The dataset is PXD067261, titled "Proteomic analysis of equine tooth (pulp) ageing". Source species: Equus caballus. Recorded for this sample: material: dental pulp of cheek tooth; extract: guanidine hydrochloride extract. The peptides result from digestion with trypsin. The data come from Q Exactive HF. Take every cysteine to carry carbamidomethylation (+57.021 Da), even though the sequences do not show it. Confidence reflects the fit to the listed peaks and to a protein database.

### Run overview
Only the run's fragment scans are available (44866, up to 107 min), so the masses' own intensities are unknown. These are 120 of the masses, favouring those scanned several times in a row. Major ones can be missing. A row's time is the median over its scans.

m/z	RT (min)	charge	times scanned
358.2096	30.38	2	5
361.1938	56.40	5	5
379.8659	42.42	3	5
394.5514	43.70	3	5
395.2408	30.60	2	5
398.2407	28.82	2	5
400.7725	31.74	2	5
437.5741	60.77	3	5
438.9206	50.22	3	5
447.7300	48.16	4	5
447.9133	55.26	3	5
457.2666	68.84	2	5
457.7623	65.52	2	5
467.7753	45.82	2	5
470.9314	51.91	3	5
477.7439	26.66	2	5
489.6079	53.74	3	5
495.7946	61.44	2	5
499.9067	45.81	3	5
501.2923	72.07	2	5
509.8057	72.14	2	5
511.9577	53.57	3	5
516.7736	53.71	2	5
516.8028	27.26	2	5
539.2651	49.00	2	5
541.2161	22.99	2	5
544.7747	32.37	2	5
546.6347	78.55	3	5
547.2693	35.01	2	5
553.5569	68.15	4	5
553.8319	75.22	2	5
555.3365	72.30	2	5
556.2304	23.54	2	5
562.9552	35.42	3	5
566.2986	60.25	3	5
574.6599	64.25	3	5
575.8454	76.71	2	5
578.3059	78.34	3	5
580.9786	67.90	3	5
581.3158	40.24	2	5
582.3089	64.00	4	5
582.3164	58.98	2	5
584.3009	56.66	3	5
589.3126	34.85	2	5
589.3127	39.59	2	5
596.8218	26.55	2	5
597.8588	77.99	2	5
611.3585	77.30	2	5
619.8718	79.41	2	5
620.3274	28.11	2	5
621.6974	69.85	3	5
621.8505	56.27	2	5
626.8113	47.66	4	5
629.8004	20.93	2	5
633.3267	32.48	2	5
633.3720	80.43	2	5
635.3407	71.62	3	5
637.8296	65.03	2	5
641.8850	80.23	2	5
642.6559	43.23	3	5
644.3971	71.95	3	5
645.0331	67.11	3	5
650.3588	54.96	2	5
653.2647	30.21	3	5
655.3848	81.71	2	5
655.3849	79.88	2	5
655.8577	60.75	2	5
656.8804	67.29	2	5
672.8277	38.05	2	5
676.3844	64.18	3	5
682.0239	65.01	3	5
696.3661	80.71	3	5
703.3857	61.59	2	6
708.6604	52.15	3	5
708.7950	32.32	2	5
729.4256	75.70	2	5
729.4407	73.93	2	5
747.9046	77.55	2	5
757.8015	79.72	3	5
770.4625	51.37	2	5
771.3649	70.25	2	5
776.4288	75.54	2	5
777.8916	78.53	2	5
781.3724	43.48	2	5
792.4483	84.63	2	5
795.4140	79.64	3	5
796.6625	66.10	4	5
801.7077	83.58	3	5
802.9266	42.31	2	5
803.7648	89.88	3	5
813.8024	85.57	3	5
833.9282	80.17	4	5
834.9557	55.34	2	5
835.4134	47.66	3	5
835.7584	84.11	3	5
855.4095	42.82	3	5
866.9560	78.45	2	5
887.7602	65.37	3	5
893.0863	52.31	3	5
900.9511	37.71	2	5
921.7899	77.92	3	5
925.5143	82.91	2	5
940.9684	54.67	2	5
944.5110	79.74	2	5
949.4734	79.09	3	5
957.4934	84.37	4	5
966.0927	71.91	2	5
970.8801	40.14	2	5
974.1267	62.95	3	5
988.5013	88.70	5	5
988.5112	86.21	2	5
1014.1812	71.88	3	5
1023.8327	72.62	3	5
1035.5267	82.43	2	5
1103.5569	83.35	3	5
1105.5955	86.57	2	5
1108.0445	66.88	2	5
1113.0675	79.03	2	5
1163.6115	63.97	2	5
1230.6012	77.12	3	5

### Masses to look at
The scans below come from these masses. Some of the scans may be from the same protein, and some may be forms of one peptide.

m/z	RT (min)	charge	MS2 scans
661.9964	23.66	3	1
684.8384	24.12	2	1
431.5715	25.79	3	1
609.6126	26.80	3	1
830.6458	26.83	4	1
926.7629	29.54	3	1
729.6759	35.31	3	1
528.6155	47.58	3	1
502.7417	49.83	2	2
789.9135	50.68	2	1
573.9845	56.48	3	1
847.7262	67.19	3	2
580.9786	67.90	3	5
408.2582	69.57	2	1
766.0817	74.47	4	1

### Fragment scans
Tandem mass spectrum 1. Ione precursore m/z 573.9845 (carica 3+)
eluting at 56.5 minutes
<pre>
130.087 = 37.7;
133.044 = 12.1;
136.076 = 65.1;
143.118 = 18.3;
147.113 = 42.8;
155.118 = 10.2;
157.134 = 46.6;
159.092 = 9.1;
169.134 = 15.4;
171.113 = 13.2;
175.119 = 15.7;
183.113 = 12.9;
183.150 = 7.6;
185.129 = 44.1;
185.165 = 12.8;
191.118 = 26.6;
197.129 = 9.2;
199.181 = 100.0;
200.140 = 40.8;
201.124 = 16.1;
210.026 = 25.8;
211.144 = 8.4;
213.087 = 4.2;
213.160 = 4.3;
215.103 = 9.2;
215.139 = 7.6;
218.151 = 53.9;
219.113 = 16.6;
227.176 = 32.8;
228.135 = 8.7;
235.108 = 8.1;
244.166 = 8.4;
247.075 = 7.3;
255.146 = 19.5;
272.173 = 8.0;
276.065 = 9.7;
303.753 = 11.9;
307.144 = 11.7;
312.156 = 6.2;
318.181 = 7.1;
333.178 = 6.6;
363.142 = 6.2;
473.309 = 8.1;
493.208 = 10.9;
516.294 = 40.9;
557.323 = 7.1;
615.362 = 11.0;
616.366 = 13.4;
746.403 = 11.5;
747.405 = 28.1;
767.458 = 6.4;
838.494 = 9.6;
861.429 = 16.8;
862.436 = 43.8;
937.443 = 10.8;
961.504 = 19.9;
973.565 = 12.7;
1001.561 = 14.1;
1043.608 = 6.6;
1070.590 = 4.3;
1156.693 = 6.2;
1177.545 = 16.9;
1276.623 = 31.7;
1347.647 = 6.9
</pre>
Rank 1: LIVGLMRPLAYCDAK (prob. 0.90)
Protein: Annexin (ANXA6, F6W787)
Ions assigned: 130.087 = y1-NH3, 133.044 = C(cam) immonium, 136.076 = Y immonium, 147.113 = y1, 199.181 = a2, 200.140 = y2-H2O, 201.124 = y2-NH3, 218.151 = y2, 227.176 = b2, 333.178 = y3, 493.208 = y4, 937.443 = y8

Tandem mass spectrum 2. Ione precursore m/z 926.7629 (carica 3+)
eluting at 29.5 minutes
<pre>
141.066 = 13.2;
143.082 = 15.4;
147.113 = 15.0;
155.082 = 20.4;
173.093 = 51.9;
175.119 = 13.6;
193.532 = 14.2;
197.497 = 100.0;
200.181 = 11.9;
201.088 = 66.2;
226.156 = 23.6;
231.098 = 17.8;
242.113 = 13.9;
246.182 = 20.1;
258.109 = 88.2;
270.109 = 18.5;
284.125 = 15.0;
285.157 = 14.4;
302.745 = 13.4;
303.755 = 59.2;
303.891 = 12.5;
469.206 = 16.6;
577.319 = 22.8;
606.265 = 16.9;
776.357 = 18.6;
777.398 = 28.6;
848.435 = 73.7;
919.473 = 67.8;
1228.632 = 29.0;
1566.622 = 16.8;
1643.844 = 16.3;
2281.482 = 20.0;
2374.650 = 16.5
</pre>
Rank 1: AEGAGTEEEGTPKENETQAAAETTEVK isolated at M+1 (prob. 0.85)
Protein: Brain abundant membrane attached signal protein 1 (BASP1, A0A5F5PF14)
Ions assigned: 143.082 = int(AA), 147.113 = y1, 173.093 = a2, 201.088 = b2, 226.156 = int(PK), 231.098 = int(TE), 246.182 = y2, 258.109 = b3, 469.206 = b6-H2O, 577.319 = y5, 777.398 = y7, 848.435 = y8, 919.473 = y9

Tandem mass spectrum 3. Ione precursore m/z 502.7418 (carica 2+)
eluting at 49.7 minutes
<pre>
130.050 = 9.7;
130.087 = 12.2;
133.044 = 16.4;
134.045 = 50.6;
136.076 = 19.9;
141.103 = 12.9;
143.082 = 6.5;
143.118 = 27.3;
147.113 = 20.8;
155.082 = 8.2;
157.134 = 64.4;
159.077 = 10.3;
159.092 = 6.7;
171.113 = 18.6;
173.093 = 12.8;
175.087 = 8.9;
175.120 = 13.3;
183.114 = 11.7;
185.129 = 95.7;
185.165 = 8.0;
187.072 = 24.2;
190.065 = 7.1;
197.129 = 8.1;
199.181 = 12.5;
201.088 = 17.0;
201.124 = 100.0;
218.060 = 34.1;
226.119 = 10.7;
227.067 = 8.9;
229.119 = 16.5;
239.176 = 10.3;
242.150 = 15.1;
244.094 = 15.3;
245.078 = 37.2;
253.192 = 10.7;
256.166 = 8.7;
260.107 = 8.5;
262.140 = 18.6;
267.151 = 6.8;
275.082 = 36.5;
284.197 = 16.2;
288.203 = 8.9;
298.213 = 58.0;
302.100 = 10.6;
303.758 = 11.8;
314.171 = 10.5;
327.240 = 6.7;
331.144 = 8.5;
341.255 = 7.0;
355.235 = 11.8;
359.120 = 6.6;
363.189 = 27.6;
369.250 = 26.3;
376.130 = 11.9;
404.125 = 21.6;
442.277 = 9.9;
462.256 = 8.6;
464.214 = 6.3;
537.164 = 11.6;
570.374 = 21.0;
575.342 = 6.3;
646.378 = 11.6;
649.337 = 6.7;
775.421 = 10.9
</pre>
Rank 1: ALLAVCGGED (prob. 0.99)
Protein: Annexin (ANXA6, F6W787)
Ions assigned: 133.044 = C(cam) immonium, 134.045 = y1, 157.134 = a2, 185.129 = b2, 244.094 = int(GGE), 245.078 = y2-H2O, 275.082 = int(CGG), 284.197 = int(LAV), 298.213 = b3, 302.100 = y3-H2O, 331.144 = int(AVC), 341.255 = a4, 359.120 = y4-H2O, 369.250 = b4, 404.125 = int(CGGE), 537.164 = y5
Likely interfering peptide: DLEALVTDK/2 at m/z 502.27, with 147.113 = y1, 229.119 = b2, 262.140 = y2, 363.189 = y3, 462.256 = y4, 575.342 = y5, 646.378 = y6, 775.421 = y7

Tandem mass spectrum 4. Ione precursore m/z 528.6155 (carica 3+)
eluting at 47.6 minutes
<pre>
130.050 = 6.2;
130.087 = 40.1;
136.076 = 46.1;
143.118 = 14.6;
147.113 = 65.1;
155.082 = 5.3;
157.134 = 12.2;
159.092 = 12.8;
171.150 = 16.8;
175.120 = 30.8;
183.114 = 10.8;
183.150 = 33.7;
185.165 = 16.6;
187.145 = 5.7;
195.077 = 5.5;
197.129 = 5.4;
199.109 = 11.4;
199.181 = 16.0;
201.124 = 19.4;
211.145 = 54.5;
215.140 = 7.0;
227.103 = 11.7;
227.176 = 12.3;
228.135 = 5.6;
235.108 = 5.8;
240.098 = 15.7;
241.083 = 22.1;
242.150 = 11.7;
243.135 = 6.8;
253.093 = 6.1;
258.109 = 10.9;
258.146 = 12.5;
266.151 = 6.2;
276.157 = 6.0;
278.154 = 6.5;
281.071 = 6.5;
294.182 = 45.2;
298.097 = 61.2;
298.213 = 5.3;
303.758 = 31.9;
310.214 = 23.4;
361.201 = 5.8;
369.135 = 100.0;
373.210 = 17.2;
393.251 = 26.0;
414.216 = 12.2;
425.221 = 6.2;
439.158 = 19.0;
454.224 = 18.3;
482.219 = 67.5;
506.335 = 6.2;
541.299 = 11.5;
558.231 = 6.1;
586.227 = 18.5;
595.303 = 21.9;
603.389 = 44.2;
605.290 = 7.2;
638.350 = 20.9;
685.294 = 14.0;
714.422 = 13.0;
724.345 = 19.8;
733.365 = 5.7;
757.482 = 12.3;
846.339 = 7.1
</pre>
Rank 1: CHAIIEEQPLVFK (prob. 0.99)
Protein: LIM and senescent cell antigen-like-containing domain protein (LIMS1, A0A9L0S8S1)
Ions assigned: 130.087 = y1-NH3, 147.113 = y1, 183.150 = int(PL-CO), 197.129 = y3++, 199.181 = int(II-CO), 211.145 = int(PL), 215.140 = int(IE-CO), 227.176 = int(II), 240.098 = int(EQ-H2O), 243.135 = int(IE), 258.109 = int(EQ), 294.182 = y2, 298.097 = b2, 298.213 = int(AII), 310.214 = int(PLV), 369.135 = b3, 393.251 = y3, 454.224 = a4, 482.219 = b4, 506.335 = y4, 595.303 = b5, 603.389 = y5, 714.422 = y6-NH3, 724.345 = b6

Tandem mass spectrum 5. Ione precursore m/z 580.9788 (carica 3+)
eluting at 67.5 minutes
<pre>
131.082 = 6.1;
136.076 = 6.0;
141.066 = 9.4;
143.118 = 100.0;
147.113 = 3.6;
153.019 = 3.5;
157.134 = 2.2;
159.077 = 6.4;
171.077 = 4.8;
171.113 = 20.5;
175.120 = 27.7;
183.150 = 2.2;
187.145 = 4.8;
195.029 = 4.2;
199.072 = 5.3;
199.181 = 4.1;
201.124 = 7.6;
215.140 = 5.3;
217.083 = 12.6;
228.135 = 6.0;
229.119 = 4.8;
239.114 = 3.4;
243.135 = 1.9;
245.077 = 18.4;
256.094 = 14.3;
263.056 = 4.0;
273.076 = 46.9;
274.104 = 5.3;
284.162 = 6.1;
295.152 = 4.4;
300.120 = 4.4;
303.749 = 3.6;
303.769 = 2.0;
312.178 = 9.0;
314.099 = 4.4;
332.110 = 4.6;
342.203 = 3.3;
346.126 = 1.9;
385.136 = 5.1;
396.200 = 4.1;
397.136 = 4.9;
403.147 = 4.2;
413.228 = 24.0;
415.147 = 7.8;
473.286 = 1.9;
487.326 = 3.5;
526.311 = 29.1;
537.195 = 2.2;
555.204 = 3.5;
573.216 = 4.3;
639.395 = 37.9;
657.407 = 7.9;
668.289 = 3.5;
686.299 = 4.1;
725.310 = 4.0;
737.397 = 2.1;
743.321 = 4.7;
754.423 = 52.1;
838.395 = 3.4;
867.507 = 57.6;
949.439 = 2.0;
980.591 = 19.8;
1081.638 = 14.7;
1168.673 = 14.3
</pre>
Rank 1: GLGTDESTIIDIITHR (prob. 0.99)
Protein: Annexin (ANXA6, F6W787)
Ions assigned: 131.082 = int(GT-CO), 141.066 = int(GT-H2O), 143.118 = a2, 159.077 = int(GT), 171.113 = b2, 175.120 = y1, 187.145 = int(TI-CO), 199.072 = int(TD-H2O), 201.124 = int(ID-CO), 215.140 = int(TI), 217.083 = int(TD), 228.135 = b3, 229.119 = int(ID), 239.114 = int(TH), 245.077 = int(DE), 256.094 = int(GTD-H2O), 274.104 = int(GTD), 295.152 = y2-NH3, 312.178 = y2, 314.099 = int(DES-H2O), 332.110 = int(DES), 342.203 = int(IID), 346.126 = int(TDE), 396.200 = y3-NH3, 403.147 = int(GTDE), 413.228 = y3, 526.311 = y4, 639.395 = y5, 737.397 = y6-NH3, 743.321 = b8-H2O, 754.423 = y6, 867.507 = y7, 980.591 = y8, 1081.638 = y9, 1168.673 = y10

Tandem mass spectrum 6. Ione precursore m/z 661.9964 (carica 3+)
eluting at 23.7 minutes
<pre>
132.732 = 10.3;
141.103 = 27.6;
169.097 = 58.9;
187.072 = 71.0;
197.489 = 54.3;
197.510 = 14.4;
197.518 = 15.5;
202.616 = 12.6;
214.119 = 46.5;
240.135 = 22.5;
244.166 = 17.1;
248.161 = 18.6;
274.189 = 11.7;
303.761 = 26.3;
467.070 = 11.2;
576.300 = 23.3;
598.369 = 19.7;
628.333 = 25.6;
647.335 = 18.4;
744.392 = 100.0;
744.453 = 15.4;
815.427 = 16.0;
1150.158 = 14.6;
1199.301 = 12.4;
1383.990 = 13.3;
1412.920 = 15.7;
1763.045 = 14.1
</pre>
Rank 1: EGGEPTKTEAPAAPAAQETK isolated at M+1 (prob. 0.90)
Protein: Brain abundant membrane attached signal protein 1 (BASP1, A0A5F5PF14)
Ions assigned: 187.072 = b2, 240.135 = int(APA), 248.161 = y2, 576.300 = y5, 628.333 = int(PTKTEA), 647.335 = y6, 744.392 = y7, 815.427 = y8

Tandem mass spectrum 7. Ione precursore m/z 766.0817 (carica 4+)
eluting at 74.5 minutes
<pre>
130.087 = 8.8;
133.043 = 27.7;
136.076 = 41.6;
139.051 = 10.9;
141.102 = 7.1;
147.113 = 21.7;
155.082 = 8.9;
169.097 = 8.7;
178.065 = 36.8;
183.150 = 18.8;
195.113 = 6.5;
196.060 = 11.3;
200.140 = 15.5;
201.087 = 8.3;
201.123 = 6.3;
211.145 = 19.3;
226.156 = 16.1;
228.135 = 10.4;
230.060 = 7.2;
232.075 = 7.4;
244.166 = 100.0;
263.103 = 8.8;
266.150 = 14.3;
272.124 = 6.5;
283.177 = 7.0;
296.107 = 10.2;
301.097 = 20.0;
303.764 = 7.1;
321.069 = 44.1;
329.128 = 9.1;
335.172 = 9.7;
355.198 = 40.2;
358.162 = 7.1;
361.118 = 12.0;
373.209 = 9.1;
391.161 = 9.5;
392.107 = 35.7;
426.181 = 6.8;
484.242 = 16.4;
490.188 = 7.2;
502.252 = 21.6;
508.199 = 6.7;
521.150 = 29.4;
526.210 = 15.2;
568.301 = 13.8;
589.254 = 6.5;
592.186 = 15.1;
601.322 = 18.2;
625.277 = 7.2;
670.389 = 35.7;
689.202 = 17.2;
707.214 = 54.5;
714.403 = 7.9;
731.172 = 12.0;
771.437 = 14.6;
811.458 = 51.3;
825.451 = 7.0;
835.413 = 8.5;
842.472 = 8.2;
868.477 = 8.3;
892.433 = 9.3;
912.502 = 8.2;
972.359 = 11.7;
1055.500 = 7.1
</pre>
Rank 1: unidentified

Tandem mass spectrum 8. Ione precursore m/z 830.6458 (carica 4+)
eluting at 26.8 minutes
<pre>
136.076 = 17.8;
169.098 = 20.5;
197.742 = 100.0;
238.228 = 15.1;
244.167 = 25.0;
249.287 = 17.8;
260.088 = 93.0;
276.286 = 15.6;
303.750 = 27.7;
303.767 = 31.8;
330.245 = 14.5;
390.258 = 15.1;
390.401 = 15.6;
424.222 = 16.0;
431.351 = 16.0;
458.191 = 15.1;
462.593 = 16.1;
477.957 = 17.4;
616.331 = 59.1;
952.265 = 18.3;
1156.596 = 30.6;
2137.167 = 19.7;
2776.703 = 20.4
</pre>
Rank 1: SDGAPASDSKPSSTEAAASSKETPAATEAPSSTPK isolated at M+1 (prob. 0.60)
Protein: Brain abundant membrane attached signal protein 1 (BASP1, A0A5F5PF14), if the peptide is right
Ions assigned: 244.167 = y2, 260.088 = b3, 458.191 = int(PASDS), 616.331 = y6, 1156.596 = y12

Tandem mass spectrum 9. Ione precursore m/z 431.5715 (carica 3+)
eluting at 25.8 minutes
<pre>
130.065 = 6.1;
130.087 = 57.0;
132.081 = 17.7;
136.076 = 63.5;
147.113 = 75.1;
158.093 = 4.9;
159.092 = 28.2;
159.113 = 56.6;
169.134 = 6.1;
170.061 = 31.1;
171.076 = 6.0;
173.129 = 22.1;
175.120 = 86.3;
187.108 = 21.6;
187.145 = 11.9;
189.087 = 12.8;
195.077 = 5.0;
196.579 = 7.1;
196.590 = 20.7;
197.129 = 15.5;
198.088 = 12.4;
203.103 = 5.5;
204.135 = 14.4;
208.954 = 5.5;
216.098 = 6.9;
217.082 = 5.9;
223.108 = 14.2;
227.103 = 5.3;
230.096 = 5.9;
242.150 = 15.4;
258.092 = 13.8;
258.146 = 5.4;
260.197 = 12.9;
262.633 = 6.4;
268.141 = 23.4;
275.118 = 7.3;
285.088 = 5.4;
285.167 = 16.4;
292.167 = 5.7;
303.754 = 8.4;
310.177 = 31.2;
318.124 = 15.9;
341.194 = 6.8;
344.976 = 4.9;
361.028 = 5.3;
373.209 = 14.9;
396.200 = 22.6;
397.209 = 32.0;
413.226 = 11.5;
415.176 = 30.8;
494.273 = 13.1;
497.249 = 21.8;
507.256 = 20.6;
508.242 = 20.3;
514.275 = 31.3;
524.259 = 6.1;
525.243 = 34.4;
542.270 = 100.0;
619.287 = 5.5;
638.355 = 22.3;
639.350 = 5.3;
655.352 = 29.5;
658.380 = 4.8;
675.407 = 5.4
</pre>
Rank 1: QRQEIIQSYK (prob. 0.99)
Protein: Annexin (ANXA6, F6W787)
Ions assigned: 130.087 = y1-NH3, 136.076 = Y immonium, 147.113 = y1, 198.088 = int(QS-H2O), 216.098 = int(QS), 242.150 = int(IQ), 262.633 = b4-H2O++, 268.141 = b2-NH3, 285.167 = b2, 292.167 = y2-H2O, 310.177 = y2, 396.200 = b3-NH3, 397.209 = y3, 413.226 = b3, 507.256 = y4-H2O, 508.242 = y4-NH3, 514.275 = a4, 524.259 = b4-H2O, 525.243 = b4-NH3, 542.270 = b4, 638.355 = y5, 655.352 = b5

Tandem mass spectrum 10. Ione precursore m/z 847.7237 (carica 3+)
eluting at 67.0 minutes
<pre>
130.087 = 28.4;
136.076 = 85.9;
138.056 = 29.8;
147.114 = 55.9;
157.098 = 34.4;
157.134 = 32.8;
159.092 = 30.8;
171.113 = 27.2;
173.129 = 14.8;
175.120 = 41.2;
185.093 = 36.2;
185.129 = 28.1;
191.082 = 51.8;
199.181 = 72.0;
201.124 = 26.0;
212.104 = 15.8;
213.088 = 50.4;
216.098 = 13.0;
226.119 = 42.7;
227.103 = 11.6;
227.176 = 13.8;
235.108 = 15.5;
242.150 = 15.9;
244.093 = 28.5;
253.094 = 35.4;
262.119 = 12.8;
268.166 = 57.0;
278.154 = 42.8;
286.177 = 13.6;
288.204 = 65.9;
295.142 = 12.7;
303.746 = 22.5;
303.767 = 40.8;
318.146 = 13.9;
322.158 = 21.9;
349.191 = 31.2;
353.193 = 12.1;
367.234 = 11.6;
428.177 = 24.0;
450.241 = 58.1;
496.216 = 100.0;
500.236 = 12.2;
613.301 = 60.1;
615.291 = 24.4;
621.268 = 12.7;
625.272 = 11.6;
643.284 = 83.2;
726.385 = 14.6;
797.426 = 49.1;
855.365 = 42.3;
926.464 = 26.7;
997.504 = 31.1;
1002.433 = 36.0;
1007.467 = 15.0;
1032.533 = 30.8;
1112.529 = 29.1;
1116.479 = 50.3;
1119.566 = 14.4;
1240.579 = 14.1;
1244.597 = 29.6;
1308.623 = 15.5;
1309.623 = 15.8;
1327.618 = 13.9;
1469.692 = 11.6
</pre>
Rank 1: GSVHDFPDFNPSQDAEALYTAMK isolated at M+1 (prob. 0.99)
Protein: Annexin (ANXA6, F6W787)
Ions assigned: 130.087 = y1-NH3, 136.076 = Y immonium, 147.114 = y1, 157.098 = int(PS-CO), 157.134 = int(AL-CO), 185.093 = int(PS), 185.129 = int(AL), 212.104 = int(NP), 213.088 = int(PD), 216.098 = int(SQ), 226.119 = b3-H2O, 244.093 = int(QD), 253.094 = int(HD), 262.119 = int(FN), 278.154 = y2, 349.191 = y3, 428.177 = int(PSQD), 450.241 = y4, 496.216 = b5, 613.301 = y5, 615.291 = a6, 625.272 = b6-H2O, 643.284 = b6, 726.385 = y6, 797.426 = y7, 855.365 = b8, 926.464 = y8, 997.504 = y9, 1002.433 = b9, 1112.529 = y10, 1116.479 = b10, 1240.579 = y11, 1309.623 = y12-H2O, 1327.618 = y12

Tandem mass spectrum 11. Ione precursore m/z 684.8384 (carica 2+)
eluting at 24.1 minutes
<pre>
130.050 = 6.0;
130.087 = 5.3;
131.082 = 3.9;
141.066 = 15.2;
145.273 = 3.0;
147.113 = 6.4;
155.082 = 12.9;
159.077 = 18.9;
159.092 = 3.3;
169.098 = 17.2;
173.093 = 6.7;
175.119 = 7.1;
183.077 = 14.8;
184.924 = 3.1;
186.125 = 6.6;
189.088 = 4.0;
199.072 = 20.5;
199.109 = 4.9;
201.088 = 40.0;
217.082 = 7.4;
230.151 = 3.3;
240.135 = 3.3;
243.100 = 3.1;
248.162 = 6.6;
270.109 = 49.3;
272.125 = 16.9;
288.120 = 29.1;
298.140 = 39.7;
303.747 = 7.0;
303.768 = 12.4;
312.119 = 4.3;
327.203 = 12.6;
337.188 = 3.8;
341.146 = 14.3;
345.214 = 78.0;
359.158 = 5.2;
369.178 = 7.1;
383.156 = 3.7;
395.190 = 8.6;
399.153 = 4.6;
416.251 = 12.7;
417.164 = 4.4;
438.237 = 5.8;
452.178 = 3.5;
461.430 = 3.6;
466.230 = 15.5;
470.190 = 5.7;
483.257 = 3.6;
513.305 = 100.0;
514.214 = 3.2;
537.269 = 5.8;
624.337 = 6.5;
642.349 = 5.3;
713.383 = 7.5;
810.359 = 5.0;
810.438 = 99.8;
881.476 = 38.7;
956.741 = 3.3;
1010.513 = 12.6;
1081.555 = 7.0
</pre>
Rank 1: ASEAEAPAEPAPTK (prob. 0.99)
Protein: Brain abundant membrane attached signal protein 1 (BASP1, A0A5F5PF14)
Ions assigned: 130.087 = y1-NH3, 131.082 = a2, 141.066 = b2-H2O, 147.113 = y1, 159.077 = b2, 169.098 = int(AP), 173.093 = int(EA-CO), 183.077 = int(EA-H2O), 189.088 = int(SE-CO), 199.072 = int(SE-H2O), 199.109 = int(PT), 201.088 = int(EA), 217.082 = int(SE), 230.151 = y2-H2O, 240.135 = int(APA), 248.162 = y2, 270.109 = b3-H2O, 272.125 = int(AEA), 288.120 = b3, 298.140 = int(EAP), 327.203 = y3-H2O, 341.146 = b4-H2O, 345.214 = y3, 359.158 = b4, 369.178 = int(AEAP), 416.251 = y4, 417.164 = int(SEAE), 466.230 = int(PAEPA), 470.190 = b5-H2O, 513.305 = y5, 624.337 = y6-H2O, 642.349 = y6, 713.383 = y7, 810.438 = y8, 881.476 = y9, 1010.513 = y10, 1081.555 = y11

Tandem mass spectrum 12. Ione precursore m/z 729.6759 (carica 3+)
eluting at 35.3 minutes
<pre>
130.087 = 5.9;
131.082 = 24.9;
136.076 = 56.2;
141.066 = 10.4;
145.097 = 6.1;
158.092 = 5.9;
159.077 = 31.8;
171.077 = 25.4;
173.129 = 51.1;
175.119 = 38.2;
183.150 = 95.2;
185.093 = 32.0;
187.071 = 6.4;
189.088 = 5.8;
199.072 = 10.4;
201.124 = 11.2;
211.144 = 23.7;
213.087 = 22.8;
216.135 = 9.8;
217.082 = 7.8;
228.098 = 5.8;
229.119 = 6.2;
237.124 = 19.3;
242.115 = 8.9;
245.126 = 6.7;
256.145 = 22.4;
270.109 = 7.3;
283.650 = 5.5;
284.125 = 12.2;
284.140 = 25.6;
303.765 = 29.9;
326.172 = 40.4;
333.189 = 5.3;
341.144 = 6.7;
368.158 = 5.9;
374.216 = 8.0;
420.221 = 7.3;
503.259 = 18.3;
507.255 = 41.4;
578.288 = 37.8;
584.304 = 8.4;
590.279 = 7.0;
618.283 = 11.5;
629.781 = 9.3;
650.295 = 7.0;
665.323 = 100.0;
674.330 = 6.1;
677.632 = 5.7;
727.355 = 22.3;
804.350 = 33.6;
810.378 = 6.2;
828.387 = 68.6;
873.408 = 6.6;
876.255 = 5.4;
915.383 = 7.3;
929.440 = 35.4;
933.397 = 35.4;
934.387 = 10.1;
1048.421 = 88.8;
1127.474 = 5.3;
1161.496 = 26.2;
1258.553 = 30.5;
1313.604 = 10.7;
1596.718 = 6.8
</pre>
Rank 1: ASESSKPWPDATTYSASSASR isolated at M+1 (prob. 0.99)
Protein: Thyroid hormone receptor associated protein 3 (THRAP3, F6U4J8)
Ions assigned: 131.082 = a2, 136.076 = Y immonium, 141.066 = b2-H2O, 158.092 = y1-NH3, 159.077 = b2, 175.119 = y1, 245.126 = y2-NH3, 270.109 = b3-H2O, 284.125 = int(PDA), 333.189 = y3, 420.221 = y4, 507.255 = y5, 578.288 = y6, 590.279 = b6, 665.323 = y7, 810.378 = y8-H2O, 828.387 = y8, 873.408 = b8, 929.440 = y9, 1313.604 = y13

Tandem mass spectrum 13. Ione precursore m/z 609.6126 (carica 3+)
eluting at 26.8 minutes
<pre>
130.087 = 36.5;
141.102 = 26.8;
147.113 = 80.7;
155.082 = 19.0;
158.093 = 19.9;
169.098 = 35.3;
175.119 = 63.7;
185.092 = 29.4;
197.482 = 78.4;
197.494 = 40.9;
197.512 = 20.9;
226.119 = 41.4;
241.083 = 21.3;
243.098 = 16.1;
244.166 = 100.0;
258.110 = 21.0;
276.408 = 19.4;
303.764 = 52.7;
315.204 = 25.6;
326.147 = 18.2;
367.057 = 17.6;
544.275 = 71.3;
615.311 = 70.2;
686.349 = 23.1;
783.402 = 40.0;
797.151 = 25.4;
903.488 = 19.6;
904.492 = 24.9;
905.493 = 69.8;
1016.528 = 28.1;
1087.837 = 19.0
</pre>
Rank 1: DGEQEQAAASGPAAGGDAPK (prob. 0.90)
Protein: Brain abundant membrane attached signal protein 1 (BASP1, A0A5F5PF14)
Ions assigned: 130.087 = y1-NH3, 147.113 = y1, 226.119 = int(GPA), 244.166 = y2, 315.204 = y3, 544.275 = y6, 615.311 = y7, 686.349 = y8, 783.402 = y9

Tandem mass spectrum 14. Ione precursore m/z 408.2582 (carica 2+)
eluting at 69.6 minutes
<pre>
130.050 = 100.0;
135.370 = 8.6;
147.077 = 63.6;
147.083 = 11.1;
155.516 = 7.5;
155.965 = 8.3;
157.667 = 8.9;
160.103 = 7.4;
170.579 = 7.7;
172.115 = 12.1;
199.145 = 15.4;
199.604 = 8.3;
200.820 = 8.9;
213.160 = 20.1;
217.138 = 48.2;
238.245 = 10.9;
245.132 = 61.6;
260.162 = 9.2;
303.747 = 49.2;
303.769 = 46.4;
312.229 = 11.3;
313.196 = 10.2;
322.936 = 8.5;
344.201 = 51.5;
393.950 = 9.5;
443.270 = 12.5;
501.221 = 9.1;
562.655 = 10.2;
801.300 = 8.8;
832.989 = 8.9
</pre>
Rank 1: MLVVLLQ (prob. 0.98)
Protein: Annexin (ANXA6, F6W787)
Ions assigned: 130.050 = y1-NH3, 147.077 = y1, 199.145 = int(VV), 213.160 = int(LV), 217.138 = a2, 245.132 = b2, 260.162 = y2, 312.229 = int(LVV), 344.201 = b3, 443.270 = b4

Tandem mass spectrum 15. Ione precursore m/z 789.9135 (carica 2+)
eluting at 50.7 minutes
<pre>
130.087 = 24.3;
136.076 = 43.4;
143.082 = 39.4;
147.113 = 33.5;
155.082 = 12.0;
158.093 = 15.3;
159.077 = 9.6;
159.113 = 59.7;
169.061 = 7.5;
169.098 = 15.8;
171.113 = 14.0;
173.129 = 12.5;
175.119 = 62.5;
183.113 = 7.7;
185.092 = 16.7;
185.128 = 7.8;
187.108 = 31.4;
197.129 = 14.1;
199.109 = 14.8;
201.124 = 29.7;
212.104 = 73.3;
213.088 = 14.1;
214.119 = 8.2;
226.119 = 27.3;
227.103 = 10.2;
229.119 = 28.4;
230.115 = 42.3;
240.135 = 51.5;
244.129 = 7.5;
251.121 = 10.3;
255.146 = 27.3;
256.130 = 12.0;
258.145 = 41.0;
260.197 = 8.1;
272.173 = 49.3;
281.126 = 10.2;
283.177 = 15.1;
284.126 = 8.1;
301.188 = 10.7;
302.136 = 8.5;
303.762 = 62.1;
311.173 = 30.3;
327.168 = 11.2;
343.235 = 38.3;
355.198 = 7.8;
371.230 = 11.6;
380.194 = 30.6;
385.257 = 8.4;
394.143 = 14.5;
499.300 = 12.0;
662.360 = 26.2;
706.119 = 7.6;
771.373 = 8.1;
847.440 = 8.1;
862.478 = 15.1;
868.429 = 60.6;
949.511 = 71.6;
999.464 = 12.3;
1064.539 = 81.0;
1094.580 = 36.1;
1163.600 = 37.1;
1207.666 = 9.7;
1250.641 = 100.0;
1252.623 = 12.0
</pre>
Rank 1: AASVSVDSSLYNLPR (prob. 0.99)
Protein: GRB2 associated binding protein 1 (GAB1, A0A9L0RAZ4)
Ions assigned: 136.076 = Y immonium, 143.082 = b2, 158.093 = y1-NH3, 159.077 = int(AS), 159.113 = int(SV-CO), 169.098 = int(SV-H2O), 173.129 = int(SL-CO), 175.119 = y1, 183.113 = int(SL-H2O), 187.108 = int(SV), 201.124 = int(SL), 212.104 = b3-H2O, 230.115 = b3, 240.135 = int(ASV-H2O), 255.146 = y2-NH3, 258.145 = int(ASV), 272.173 = y2, 284.126 = int(SVD-H2O), 302.136 = int(SVD), 311.173 = b4-H2O, 385.257 = y3, 499.300 = y4, 662.360 = y5, 862.478 = y7, 949.511 = y8, 1064.539 = y9, 1163.600 = y10, 1250.641 = y11

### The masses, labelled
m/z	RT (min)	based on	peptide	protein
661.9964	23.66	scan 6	EGGEPTKTEAPAAPAAQETK isolated at M+1	BASP1
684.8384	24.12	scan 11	ASEAEAPAEPAPTK	BASP1
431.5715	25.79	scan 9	QRQEIIQSYK	ANXA6
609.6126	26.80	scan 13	DGEQEQAAASGPAAGGDAPK	BASP1
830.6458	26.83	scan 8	SDGAPASDSKPSSTEAAASSKETPAATEAPSSTPK isolated at M+1 (uncertain)	BASP1, if the peptide is right
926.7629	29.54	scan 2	AEGAGTEEEGTPKENETQAAAETTEVK isolated at M+1	BASP1
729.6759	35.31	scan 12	ASESSKPWPDATTYSASSASR isolated at M+1	THRAP3
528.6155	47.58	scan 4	CHAIIEEQPLVFK	LIMS1
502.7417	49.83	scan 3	ALLAVCGGED	ANXA6
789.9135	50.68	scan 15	AASVSVDSSLYNLPR	GAB1
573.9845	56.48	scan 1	LIVGLMRPLAYCDAK	ANXA6
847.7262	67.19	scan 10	GSVHDFPDFNPSQDAEALYTAMK isolated at M+1	ANXA6
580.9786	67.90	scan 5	GLGTDESTIIDIITHR	ANXA6
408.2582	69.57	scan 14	MLVVLLQ	ANXA6
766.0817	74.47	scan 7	no label	-

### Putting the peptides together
- Scans 1, 3, 5, 9, 10 and 14: 6 peptides of Annexin (ANXA6, F6W787). These scans cover residues 12-34, 54-63, 85-99, 157-163, 378-393 and 658-667 of its 667 residues.
- Scans 2, 6, 11 and 13: 4 peptides of Brain abundant membrane attached signal protein 1 (BASP1, A0A5F5PF14). These scans cover residues 26-52, 110-143 and 150-169 of its 233 residues. Scan 8 may belong here too.